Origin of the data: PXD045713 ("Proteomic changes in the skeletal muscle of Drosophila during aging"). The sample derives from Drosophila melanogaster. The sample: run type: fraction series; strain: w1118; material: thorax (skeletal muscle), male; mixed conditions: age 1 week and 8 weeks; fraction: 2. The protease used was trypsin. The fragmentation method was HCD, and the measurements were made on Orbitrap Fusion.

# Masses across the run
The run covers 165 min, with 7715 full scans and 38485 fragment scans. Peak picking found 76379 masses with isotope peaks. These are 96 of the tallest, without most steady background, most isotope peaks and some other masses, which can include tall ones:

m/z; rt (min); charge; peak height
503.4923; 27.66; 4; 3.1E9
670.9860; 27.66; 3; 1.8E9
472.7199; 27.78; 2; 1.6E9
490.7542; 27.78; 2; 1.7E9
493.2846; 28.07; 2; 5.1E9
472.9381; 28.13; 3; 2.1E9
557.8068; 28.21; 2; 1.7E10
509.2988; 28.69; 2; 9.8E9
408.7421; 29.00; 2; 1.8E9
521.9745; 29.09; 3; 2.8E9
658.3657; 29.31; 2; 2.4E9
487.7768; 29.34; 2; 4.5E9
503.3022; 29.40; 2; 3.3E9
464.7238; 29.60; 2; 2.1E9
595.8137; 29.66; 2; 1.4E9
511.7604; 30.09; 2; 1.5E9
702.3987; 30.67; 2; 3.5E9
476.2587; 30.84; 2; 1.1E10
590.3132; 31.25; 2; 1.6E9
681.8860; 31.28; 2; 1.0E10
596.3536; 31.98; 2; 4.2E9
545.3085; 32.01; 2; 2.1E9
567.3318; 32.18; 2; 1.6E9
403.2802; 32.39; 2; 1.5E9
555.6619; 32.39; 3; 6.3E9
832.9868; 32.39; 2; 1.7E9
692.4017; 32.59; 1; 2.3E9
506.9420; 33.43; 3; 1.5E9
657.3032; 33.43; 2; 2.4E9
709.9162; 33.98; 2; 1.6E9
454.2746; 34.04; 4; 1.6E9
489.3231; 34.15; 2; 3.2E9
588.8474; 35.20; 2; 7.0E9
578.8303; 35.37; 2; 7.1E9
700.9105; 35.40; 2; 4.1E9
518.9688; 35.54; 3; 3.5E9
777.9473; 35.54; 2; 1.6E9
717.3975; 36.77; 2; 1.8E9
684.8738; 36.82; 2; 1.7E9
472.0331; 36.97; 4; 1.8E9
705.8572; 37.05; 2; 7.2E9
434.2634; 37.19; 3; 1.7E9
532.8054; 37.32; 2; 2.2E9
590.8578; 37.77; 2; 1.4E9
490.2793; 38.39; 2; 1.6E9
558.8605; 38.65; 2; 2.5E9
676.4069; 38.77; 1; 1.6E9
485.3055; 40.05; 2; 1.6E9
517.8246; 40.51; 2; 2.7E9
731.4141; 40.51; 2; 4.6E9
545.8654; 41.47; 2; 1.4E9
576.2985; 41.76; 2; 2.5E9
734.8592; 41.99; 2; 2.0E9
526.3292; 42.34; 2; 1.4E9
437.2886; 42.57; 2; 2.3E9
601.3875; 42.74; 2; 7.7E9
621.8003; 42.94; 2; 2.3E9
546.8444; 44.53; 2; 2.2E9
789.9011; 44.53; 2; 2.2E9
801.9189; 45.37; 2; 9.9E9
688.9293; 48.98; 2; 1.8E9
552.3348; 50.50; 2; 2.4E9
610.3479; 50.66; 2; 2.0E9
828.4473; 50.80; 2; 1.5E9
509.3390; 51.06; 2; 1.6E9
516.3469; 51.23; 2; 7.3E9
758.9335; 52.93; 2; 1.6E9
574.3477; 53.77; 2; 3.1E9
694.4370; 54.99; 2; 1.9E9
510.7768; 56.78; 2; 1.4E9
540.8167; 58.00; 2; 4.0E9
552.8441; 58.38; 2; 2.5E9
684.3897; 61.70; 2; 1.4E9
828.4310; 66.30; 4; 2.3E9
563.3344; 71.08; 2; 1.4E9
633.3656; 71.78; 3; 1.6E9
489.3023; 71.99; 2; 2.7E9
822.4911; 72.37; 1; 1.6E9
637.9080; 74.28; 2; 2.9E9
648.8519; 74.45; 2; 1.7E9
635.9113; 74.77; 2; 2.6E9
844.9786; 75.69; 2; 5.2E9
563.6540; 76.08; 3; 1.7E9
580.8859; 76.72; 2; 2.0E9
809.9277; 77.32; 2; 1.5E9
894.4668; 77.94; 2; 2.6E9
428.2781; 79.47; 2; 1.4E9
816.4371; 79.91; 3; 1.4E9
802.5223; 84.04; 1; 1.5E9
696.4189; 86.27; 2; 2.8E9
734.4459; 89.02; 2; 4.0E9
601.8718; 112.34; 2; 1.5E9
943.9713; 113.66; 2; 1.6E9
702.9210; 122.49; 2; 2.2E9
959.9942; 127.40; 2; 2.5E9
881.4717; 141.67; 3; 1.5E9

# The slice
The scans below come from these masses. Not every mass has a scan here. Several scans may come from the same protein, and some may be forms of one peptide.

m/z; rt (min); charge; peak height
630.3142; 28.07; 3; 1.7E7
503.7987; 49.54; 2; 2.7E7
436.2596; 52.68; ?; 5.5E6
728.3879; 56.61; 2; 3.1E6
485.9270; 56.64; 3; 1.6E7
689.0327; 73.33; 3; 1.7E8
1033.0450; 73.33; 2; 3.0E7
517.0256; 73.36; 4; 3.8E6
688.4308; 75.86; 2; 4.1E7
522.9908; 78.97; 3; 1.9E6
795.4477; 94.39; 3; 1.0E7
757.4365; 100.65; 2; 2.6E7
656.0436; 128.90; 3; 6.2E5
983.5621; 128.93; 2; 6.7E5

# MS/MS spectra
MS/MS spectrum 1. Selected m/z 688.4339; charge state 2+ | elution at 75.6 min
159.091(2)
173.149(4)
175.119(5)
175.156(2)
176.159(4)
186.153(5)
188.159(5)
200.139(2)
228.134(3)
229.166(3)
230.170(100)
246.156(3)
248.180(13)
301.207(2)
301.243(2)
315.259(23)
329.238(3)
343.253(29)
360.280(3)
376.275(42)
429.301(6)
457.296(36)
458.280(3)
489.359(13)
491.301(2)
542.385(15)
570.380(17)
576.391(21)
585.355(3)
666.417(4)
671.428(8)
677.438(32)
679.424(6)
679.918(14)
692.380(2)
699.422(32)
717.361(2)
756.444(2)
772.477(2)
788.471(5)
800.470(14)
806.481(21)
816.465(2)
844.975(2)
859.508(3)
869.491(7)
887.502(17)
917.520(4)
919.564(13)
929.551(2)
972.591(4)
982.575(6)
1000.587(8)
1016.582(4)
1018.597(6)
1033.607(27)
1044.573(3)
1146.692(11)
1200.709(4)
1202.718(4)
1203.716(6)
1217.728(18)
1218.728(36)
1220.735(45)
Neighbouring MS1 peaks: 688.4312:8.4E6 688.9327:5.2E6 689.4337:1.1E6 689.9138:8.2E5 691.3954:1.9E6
Shortlist:
#1 [+229.1629]-LNLETSLK[+229.1629] 99%
Peak assignments: {"internal NL-CO": 200.139, "internal NL": 228.134, "cleaved tag": 230.170, "a(1)": 315.259, "b(1)": 343.253, "y(1)": 376.275, "a(2)": 429.301, "b(2)": 457.296, "y(2)": 489.359, "a(3)": 542.385, "b(3)": 570.380, "y(3)": 576.391, "a(4)": 671.428, "y(4)": 677.438, "precursor-H2O++": 679.424, "precursor-NH3++": 679.918, "b(4)": 699.422, "a(5)": 772.477, "y(5)-H2O": 788.471, "b(5)": 800.470, "y(5)": 806.481, "a(6)": 859.508, "b(6)-H2O": 869.491, "b(6)": 887.502, "y(6)": 919.564, "a(7)": 972.591, "b(7)-H2O": 982.575, "b(7)": 1000.587, "y(7)-NH3": 1016.582, "y(7)": 1033.607}

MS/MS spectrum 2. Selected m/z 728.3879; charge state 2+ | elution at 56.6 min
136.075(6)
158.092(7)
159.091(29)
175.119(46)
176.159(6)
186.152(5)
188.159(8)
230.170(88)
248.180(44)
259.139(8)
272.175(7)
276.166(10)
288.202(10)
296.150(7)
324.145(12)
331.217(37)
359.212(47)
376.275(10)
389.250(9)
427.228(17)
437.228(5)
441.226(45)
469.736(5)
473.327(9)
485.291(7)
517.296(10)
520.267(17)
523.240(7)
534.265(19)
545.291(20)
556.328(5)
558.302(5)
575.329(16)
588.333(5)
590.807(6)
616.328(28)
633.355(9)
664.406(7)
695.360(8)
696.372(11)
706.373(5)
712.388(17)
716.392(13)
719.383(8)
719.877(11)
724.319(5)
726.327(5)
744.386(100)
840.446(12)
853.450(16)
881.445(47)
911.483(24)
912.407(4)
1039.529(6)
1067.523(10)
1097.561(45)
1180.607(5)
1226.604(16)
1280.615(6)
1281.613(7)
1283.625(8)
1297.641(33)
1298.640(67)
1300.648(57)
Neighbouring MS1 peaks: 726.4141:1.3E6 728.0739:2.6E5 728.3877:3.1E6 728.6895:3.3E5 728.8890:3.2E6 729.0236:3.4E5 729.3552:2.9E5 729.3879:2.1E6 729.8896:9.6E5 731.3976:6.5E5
Shortlist:
#1 [+229.1629]-EWAQHWITR 99%
Peak assignments: {"y(1)-NH3": 158.092, "imm W": 159.091, "y(1)": 175.119, "cleaved tag": 230.170, "y(2)-NH3": 259.139, "y(2)": 276.166, "internal HW-CO": 296.150, "internal HW": 324.145, "a(1)": 331.217, "b(1)": 359.212, "y(3)": 389.250, "internal HWI": 437.228, "b(5)++": 441.226, "a(2)": 517.296, "internal WAQH": 523.240, "b(6)++": 534.265, "b(2)": 545.291, "y(4)-NH3": 558.302, "y(4)": 575.329, "a(3)": 588.333, "b(7)++": 590.807, "b(3)": 616.328, "y(5)-NH3": 695.360, "y(5)": 712.388, "a(4)": 716.392, "precursor-H2O++": 719.383, "precursor-NH3++": 719.877, "b(4)": 744.386, "y(6)": 840.446, "a(5)": 853.450, "b(5)": 881.445, "y(7)": 911.483, "a(6)": 1039.529, "b(6)": 1067.523, "y(8)": 1097.561, "b(7)": 1180.607}

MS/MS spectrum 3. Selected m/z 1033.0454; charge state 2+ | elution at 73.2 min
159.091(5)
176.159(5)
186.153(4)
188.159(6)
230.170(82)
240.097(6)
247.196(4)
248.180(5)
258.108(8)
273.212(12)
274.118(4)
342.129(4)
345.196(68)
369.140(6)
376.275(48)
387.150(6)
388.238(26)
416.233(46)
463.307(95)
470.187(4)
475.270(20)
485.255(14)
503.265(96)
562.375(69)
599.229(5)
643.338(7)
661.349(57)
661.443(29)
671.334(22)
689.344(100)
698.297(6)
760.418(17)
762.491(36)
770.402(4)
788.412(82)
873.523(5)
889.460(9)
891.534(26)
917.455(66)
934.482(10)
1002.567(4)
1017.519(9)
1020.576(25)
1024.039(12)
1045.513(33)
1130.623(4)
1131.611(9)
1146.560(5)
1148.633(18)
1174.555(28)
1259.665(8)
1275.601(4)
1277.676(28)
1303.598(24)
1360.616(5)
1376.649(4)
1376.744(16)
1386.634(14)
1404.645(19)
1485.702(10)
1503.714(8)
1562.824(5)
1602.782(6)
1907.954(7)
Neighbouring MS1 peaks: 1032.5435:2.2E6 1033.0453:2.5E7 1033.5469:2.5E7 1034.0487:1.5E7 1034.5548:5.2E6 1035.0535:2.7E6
Shortlist:
#1 [+229.1629]-DASWVEQEETVVSK[+229.1629] 99%
Peak assignments: {"imm W": 159.091, "cleaved tag": 230.170, "internal EQ-H2O": 240.097, "internal EQ": 258.108, "internal SW": 274.118, "b(1)": 345.196, "internal EQE-H2O": 369.140, "y(1)": 376.275, "internal EQE": 387.150, "a(2)": 388.238, "b(2)": 416.233, "y(2)": 463.307, "a(3)": 475.270, "b(3)-H2O": 485.255, "b(3)": 503.265, "y(3)": 562.375, "a(4)": 661.349, "y(4)": 661.443, "b(4)-H2O": 671.334, "b(4)": 689.344, "a(5)": 760.418, "y(5)": 762.491, "b(5)-H2O": 770.402, "b(5)": 788.412, "y(6)-H2O": 873.523, "a(6)": 889.460, "y(6)": 891.534, "b(6)": 917.455, "y(7)-H2O": 1002.567, "a(7)": 1017.519, "y(7)": 1020.576, "precursor-H2O++": 1024.039, "b(7)": 1045.513, "y(8)-H2O": 1130.623, "y(8)-NH3": 1131.611, "a(8)": 1146.560, "y(8)": 1148.633, "b(8)": 1174.555, "y(9)-H2O": 1259.665, "a(9)": 1275.601, "y(9)": 1277.676, "b(9)": 1303.598, "a(10)": 1376.649, "y(10)": 1376.744, "b(10)-H2O": 1386.634, "b(10)": 1404.645, "b(11)-H2O": 1485.702, "b(11)": 1503.714, "y(11)": 1562.824, "b(12)": 1602.782}

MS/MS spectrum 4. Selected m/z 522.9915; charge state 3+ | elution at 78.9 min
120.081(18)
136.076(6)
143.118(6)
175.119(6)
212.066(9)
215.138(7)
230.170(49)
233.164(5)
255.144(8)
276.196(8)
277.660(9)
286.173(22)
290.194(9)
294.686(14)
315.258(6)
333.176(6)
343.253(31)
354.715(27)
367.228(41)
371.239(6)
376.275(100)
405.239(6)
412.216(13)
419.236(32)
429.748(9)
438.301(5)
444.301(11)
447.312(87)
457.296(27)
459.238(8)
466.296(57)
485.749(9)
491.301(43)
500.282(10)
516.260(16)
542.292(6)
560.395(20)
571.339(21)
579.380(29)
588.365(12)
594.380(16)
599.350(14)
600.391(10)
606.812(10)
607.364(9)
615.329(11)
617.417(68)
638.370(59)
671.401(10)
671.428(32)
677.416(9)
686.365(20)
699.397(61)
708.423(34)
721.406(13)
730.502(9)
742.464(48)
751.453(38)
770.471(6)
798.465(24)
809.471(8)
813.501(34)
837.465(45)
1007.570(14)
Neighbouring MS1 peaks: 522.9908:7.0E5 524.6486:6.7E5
Shortlist:
#1 [+229.1629]-HVLEELGLAK[+229.1629] 99%
Peak assignments: {"cleaved tag": 230.170, "b(3)++": 290.194, "b(4)++": 354.715, "b(1)": 367.228, "y(1)": 376.275, "b(5)++": 419.236, "a(2)": 438.301, "y(2)": 447.312, "b(2)": 466.296, "y(3)": 560.395, "b(3)": 579.380, "y(4)-NH3": 600.391, "y(4)": 617.417, "b(4)": 708.423, "y(5)": 730.502, "a(5)": 809.471, "b(5)": 837.465, "b(7)": 1007.570}

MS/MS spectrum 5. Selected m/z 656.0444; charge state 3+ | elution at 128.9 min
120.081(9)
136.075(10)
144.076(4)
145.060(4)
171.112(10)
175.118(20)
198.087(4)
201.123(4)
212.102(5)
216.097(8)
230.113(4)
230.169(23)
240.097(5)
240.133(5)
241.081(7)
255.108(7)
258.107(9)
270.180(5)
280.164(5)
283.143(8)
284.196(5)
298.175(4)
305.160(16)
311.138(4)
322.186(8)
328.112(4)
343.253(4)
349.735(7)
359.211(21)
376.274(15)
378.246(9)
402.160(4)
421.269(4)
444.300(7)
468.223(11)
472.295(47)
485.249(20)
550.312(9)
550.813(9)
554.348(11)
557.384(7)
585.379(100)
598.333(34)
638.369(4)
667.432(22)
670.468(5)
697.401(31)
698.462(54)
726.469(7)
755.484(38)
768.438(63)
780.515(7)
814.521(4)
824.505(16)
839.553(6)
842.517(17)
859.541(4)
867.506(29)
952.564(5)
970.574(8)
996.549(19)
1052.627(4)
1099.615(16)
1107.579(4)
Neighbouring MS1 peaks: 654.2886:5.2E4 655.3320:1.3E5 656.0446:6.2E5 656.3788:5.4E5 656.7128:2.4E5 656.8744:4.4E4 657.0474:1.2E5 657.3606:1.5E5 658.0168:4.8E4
Shortlist:
#1 [+229.1629]-ELLLGSQEVAVIYFR 99%
Peak assignments: {"imm F": 120.081, "imm Y": 136.075, "internal GS": 145.060, "internal LG": 171.112, "y(1)": 175.118, "internal SQ-H2O": 198.087, "internal SQ": 216.097, "internal QE-CO": 230.113, "cleaved tag": 230.169, "internal QE-H2O": 240.097, "internal QE": 258.107, "internal VAV": 270.180, "internal YF-CO": 283.143, "internal LLG": 284.196, "y(2)-NH3": 305.160, "internal YF": 311.138, "y(2)": 322.186, "b(1)": 359.211, "internal GSQE": 402.160, "a(2)": 444.300, "y(3)-NH3": 468.223, "b(2)": 472.295, "y(3)": 485.249, "a(3)": 557.384, "b(3)": 585.379, "y(4)": 598.333, "a(4)": 670.468, "y(5)": 697.401, "b(4)": 698.462, "b(5)": 755.484, "y(6)": 768.438, "a(6)": 814.521, "b(6)-H2O": 824.505, "b(6)": 842.517, "y(7)": 867.506, "b(7)-H2O": 952.564, "b(7)": 970.574, "y(8)": 996.549, "b(8)": 1099.615, "y(9)-NH3": 1107.579}

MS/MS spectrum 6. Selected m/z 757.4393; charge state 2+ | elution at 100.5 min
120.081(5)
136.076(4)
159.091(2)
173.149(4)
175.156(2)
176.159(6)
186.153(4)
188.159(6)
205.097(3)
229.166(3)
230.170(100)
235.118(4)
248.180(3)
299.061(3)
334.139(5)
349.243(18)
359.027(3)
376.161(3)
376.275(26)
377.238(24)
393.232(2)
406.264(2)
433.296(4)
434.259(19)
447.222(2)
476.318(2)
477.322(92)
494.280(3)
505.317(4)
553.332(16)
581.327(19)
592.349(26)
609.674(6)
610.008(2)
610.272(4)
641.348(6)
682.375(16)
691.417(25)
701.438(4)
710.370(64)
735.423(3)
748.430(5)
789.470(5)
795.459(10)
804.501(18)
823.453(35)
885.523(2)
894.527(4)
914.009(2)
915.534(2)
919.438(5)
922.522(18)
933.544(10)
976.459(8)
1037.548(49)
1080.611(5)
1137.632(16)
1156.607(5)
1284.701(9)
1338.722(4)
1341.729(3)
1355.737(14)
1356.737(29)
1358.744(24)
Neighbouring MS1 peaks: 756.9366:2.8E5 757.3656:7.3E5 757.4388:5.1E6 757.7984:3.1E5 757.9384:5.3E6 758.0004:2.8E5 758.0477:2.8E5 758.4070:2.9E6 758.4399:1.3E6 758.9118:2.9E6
Shortlist:
#1 [+229.1629]-FGFEIVDTK[+229.1629] 99%
Peak assignments: {"imm F": 120.081, "internal GF": 205.097, "cleaved tag": 230.170, "internal GFE": 334.139, "a(1)": 349.243, "y(1)": 376.275, "b(1)": 377.238, "a(2)": 406.264, "b(2)": 434.259, "internal GFEI": 447.222, "y(2)": 477.322, "a(3)": 553.332, "b(3)": 581.327, "y(3)": 592.349, "a(4)": 682.375, "y(4)": 691.417, "b(4)": 710.370, "precursor-H2O++": 748.430, "a(5)": 795.459, "y(5)": 804.501, "b(5)": 823.453, "a(6)": 894.527, "y(6)-H2O": 915.534, "b(6)": 922.522, "y(6)": 933.544, "b(7)": 1037.548, "y(7)": 1080.611, "y(8)": 1137.632}

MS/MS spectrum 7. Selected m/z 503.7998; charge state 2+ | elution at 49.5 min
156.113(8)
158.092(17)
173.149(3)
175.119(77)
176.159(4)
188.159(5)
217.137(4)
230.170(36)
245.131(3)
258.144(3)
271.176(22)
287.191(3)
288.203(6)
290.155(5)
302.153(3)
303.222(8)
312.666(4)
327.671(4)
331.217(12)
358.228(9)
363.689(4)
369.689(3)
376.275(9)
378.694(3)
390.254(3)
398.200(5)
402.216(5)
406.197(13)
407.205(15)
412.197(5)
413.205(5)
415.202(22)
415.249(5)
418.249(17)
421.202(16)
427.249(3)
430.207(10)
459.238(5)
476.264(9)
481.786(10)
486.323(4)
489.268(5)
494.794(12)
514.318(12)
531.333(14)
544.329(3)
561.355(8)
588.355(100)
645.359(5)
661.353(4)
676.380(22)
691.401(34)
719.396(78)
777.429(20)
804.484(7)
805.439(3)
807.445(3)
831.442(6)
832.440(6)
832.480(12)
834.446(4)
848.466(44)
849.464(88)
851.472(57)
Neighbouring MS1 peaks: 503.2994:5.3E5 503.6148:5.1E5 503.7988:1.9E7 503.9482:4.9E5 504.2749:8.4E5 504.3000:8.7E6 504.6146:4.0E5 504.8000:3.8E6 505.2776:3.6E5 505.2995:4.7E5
Shortlist:
#1 [+229.1629]-TSLGMLR 98%
Peak assignments: {"y(1)-NH3": 158.092, "y(1)": 175.119, "internal ML-CO": 217.137, "cleaved tag": 230.170, "internal ML": 245.131, "internal SLG": 258.144, "y(2)-NH3": 271.176, "y(2)": 288.203, "internal LGM": 302.153, "a(1)": 303.222, "b(1)": 331.217, "a(2)": 390.254, "y(3)-NH3": 402.216, "b(2)": 418.249, "y(4)-NH3": 459.238, "y(4)": 476.264, "precursor-H2O++": 494.794, "b(3)": 531.333, "b(4)": 588.355, "y(6)": 676.380, "a(5)": 691.401, "b(5)": 719.396, "a(6)": 804.484, "b(6)": 832.480}

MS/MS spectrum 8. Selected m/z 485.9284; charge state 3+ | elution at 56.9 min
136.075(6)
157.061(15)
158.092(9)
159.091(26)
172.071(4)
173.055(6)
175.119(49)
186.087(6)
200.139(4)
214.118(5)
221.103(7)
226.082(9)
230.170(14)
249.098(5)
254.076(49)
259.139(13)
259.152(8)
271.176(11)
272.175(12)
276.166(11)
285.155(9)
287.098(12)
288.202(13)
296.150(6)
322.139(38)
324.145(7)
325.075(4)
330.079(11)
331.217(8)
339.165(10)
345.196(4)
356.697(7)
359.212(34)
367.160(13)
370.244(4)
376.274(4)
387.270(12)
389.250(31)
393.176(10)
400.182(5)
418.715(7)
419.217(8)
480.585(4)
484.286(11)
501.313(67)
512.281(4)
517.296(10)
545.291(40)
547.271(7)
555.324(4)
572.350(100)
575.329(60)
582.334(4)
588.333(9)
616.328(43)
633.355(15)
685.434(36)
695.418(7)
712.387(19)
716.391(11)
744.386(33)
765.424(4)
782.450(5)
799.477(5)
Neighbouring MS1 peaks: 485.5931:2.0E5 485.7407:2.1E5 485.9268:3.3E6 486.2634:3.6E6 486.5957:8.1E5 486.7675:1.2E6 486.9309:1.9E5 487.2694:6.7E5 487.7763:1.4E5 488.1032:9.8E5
Same neutral mass as scan 2, in a different charge state and at about the same time. Recurring here: scan 2's b(2), b(3), b(4), y(1), y(2), y(3), y(4) and y(5).
Shortlist:
#1 [+229.1629]-EWAQHWITR 99%
Peak assignments: {"y(1)-NH3": 158.092, "imm W": 159.091, "y(1)": 175.119, "cleaved tag": 230.170, "y(2)-NH3": 259.139, "y(2)": 276.166, "a(1)": 331.217, "y(5)++": 356.697, "b(1)": 359.212, "y(3)": 389.250, "a(2)": 517.296, "b(2)": 545.291, "y(4)": 575.329, "a(3)": 588.333, "b(3)": 616.328, "y(5)": 712.387, "a(4)": 716.391, "b(4)": 744.386}

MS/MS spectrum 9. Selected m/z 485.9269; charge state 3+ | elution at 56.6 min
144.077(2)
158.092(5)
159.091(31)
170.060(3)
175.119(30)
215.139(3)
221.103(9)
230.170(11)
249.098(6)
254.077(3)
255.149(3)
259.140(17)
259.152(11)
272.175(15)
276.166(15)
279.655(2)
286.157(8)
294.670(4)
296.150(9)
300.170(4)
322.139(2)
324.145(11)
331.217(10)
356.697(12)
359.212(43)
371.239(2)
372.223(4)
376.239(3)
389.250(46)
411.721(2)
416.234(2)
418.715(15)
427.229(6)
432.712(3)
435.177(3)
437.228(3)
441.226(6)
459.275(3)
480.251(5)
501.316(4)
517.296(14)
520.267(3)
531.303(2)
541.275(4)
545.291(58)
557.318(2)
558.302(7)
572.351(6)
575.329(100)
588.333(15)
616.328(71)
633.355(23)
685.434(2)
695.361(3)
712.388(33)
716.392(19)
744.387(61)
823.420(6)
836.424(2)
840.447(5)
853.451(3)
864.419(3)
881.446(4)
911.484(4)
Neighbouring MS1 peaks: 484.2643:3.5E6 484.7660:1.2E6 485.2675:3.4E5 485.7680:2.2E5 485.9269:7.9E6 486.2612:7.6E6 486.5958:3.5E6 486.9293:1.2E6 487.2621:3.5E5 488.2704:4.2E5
The same neutral mass as scan 2, at another charge and at about the same time. Shared peaks include that scan's b(5)++, y(1), y(2), y(3), y(4), y(5), y(6) and y(7).
Shortlist:
#1 [+229.1629]-EWAQHWITR 99%
Peak assignments: {"y(1)-NH3": 158.092, "imm W": 159.091, "y(1)": 175.119, "internal IT": 215.139, "cleaved tag": 230.170, "y(2)-NH3": 259.140, "internal WI-CO": 272.175, "y(2)": 276.166, "y(4)-NH3++": 279.655, "internal HW-CO": 296.150, "internal WI": 300.170, "internal HW": 324.145, "a(1)": 331.217, "y(5)++": 356.697, "b(1)": 359.212, "y(3)-H2O": 371.239, "y(3)-NH3": 372.223, "y(3)": 389.250, "y(6)-H2O++": 411.721, "b(5)-NH3++": 432.712, "internal HWI": 437.228, "b(5)++": 441.226, "precursor-NH3+++": 480.251, "a(2)": 517.296, "b(2)": 545.291, "y(4)-H2O": 557.318, "y(4)-NH3": 558.302, "y(4)": 575.329, "a(3)": 588.333, "b(3)": 616.328, "y(5)-NH3": 695.361, "y(5)": 712.388, "a(4)": 716.392, "b(4)": 744.387, "y(6)-NH3": 823.420, "y(6)": 840.447, "a(5)": 853.451, "b(5)-NH3": 864.419, "b(5)": 881.446, "y(7)": 911.484}

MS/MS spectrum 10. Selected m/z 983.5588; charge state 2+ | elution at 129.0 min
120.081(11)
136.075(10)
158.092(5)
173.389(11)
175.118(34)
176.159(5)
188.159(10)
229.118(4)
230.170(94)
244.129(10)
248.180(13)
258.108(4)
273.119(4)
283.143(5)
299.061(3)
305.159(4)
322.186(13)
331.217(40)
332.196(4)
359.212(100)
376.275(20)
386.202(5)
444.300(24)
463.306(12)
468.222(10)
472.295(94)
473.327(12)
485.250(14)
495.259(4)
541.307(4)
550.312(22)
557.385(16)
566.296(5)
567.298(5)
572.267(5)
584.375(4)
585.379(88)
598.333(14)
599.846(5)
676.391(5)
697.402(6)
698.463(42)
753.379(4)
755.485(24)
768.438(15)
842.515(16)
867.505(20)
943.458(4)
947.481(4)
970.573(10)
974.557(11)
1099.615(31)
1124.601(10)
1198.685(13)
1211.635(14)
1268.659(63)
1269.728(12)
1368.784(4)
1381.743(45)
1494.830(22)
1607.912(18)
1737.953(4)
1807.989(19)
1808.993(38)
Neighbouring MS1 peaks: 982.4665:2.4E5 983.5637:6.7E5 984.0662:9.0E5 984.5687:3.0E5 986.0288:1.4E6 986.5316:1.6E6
Same neutral mass as scan 5, at another charge and at about the same time. The peaks in common include scan 5's b(8), y(1), y(2), y(3), y(4), y(5), y(6) and y(7).
Shortlist:
#1 [+229.1629]-ELLLGSQEVAVIYFR 99%
Peak assignments: {"imm F": 120.081, "imm Y": 136.075, "y(1)-NH3": 158.092, "y(1)": 175.118, "internal EV": 229.118, "cleaved tag": 230.170, "internal QE": 258.108, "internal GSQ": 273.119, "y(2)-NH3": 305.159, "y(2)": 322.186, "a(1)": 331.217, "b(1)": 359.212, "internal LGSQ": 386.202, "a(2)": 444.300, "y(3)-NH3": 468.222, "b(2)": 472.295, "y(3)": 485.250, "a(3)": 557.385, "b(3)": 585.379, "y(4)": 598.333, "y(5)": 697.402, "b(4)": 698.463, "b(5)": 755.485, "y(6)": 768.438, "b(6)": 842.515, "y(7)": 867.505, "b(7)": 970.573, "precursor-H2O++": 974.557, "b(8)": 1099.615, "y(9)": 1124.601, "b(9)": 1198.685, "y(10)": 1211.635, "y(11)": 1268.659, "b(10)": 1269.728, "b(11)": 1368.784, "y(12)": 1381.743, "y(13)": 1494.830, "y(14)": 1607.912}

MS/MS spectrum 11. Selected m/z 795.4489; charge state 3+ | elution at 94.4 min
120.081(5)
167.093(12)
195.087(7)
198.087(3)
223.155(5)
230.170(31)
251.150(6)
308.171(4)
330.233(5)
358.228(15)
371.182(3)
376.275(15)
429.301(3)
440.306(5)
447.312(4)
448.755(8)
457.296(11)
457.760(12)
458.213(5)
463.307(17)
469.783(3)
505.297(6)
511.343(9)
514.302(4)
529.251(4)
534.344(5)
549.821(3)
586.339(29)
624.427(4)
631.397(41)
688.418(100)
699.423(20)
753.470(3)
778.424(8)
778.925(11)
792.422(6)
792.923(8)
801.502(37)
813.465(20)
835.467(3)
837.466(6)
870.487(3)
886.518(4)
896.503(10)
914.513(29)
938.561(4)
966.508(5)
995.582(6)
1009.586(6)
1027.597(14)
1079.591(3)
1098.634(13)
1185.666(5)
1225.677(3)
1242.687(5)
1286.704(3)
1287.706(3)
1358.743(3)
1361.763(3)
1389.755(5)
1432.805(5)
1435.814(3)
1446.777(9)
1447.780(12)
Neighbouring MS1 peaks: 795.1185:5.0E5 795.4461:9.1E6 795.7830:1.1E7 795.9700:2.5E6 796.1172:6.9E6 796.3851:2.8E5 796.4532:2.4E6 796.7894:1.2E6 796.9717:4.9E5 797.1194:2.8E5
Shortlist:
#1 [+229.1629]-QVEINTIASGFGHLGPASK[+229.1629] 99%
Peak assignments: {"imm F": 120.081, "internal GH-CO": 167.093, "internal GH": 195.087, "y(2)-H2O++": 223.155, "cleaved tag": 230.170, "internal HL": 251.150, "internal GHL": 308.171, "a(1)": 330.233, "b(1)": 358.228, "y(1)": 376.275, "a(2)": 429.301, "b(2)": 457.296, "y(2)": 463.307, "y(7)++": 469.783, "y(3)": 534.344, "b(3)": 586.339, "y(4)": 631.397, "y(5)": 688.418, "b(4)": 699.423, "b(13)++": 792.422, "b(13)++ isotope": 792.923, "y(6)": 801.502, "b(5)": 813.465, "a(6)": 886.518, "b(6)-H2O": 896.503, "b(6)": 914.513, "y(7)": 938.561, "y(8)": 995.582, "b(7)-H2O": 1009.586, "b(7)": 1027.597, "b(8)": 1098.634, "b(9)": 1185.666, "b(10)": 1242.687, "y(11)": 1286.704, "y(11) isotope": 1287.706, "a(11)": 1361.763, "b(11)": 1389.755, "b(12)": 1446.777, "b(12) isotope": 1447.780}

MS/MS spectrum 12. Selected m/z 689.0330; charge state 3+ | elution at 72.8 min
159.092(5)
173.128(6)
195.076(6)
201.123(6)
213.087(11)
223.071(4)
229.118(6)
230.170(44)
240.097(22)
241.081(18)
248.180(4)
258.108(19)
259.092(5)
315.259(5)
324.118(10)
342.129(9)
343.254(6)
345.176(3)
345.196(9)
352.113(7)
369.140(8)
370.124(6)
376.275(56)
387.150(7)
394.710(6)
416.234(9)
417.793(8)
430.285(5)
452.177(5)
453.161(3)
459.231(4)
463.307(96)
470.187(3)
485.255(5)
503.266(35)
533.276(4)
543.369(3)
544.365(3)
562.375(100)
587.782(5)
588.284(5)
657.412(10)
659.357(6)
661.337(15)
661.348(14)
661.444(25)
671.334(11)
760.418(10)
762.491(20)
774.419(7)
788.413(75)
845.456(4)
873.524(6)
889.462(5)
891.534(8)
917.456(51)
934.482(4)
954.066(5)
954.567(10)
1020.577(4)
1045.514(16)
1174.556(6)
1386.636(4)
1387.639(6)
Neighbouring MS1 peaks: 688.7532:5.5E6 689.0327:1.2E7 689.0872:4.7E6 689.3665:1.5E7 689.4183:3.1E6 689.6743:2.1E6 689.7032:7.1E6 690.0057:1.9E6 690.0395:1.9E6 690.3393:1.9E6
The same neutral mass as scan 3, at another charge and at about the same time. Recurring here: scan 3's b(8), y(1), y(2), y(3), y(4), y(5), y(6) and y(7).
Shortlist:
#1 [+229.1629]-DASWVEQEETVVSK[+229.1629] 99%
Peak assignments: {"imm W": 159.092, "internal TV-CO": 173.128, "internal TV": 201.123, "internal VE": 229.118, "cleaved tag": 230.170, "internal EQ-H2O": 240.097, "internal EE-H2O": 241.081, "internal EQ": 258.108, "internal EE": 259.092, "b(1)": 345.196, "internal EQE-H2O": 369.140, "y(1)": 376.275, "internal EQE": 387.150, "b(2)": 416.234, "y(2)": 463.307, "b(3)-H2O": 485.255, "b(3)": 503.266, "y(3)-H2O": 544.365, "y(3)": 562.375, "y(4)": 661.444, "b(4)-H2O": 671.334, "a(5)": 760.418, "y(5)": 762.491, "b(5)": 788.413, "y(6)-H2O": 873.524, "a(6)": 889.462, "y(6)": 891.534, "b(6)": 917.456, "y(7)": 1020.577, "b(7)": 1045.514, "b(8)": 1174.556, "b(10)-H2O": 1386.636, "b(10)-H2O isotope": 1387.639}

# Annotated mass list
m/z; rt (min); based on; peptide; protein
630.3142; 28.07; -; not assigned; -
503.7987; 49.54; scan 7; [+229.1629]-TSLGMLR; Gss2
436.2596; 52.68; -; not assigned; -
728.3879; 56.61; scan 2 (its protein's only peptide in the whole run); [+229.1629]-EWAQHWITR; GstZ2 (rests on one peptide)
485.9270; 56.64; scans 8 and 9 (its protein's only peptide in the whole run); [+229.1629]-EWAQHWITR; GstZ2 (rests on one peptide)
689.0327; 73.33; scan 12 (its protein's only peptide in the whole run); [+229.1629]-DASWVEQEETVVSK[+229.1629]; Dhpr (rests on one peptide)
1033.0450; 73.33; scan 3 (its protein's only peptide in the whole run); [+229.1629]-DASWVEQEETVVSK[+229.1629]; Dhpr (rests on one peptide)
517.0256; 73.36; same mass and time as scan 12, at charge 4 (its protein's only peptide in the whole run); [+229.1629]-DASWVEQEETVVSK[+229.1629]; Dhpr (rests on one peptide)
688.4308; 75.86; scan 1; [+229.1629]-LNLETSLK[+229.1629]; Strn-Mlck
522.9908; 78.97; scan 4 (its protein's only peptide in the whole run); [+229.1629]-HVLEELGLAK[+229.1629]; Spn43Ad (rests on one peptide)
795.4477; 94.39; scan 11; [+229.1629]-QVEINTIASGFGHLGPASK[+229.1629]; Gss2
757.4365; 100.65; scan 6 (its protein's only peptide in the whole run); [+229.1629]-FGFEIVDTK[+229.1629]; san (rests on one peptide)
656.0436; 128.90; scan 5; [+229.1629]-ELLLGSQEVAVIYFR; Gss2
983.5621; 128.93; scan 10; [+229.1629]-ELLLGSQEVAVIYFR; Gss2

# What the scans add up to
- Scans 5, 7, 10 and 11: 3 peptides of Glutathione synthetase (Gss2, Q86B44). These scans cover residues 126-132, 218-236 and 331-345 of its 562 residues.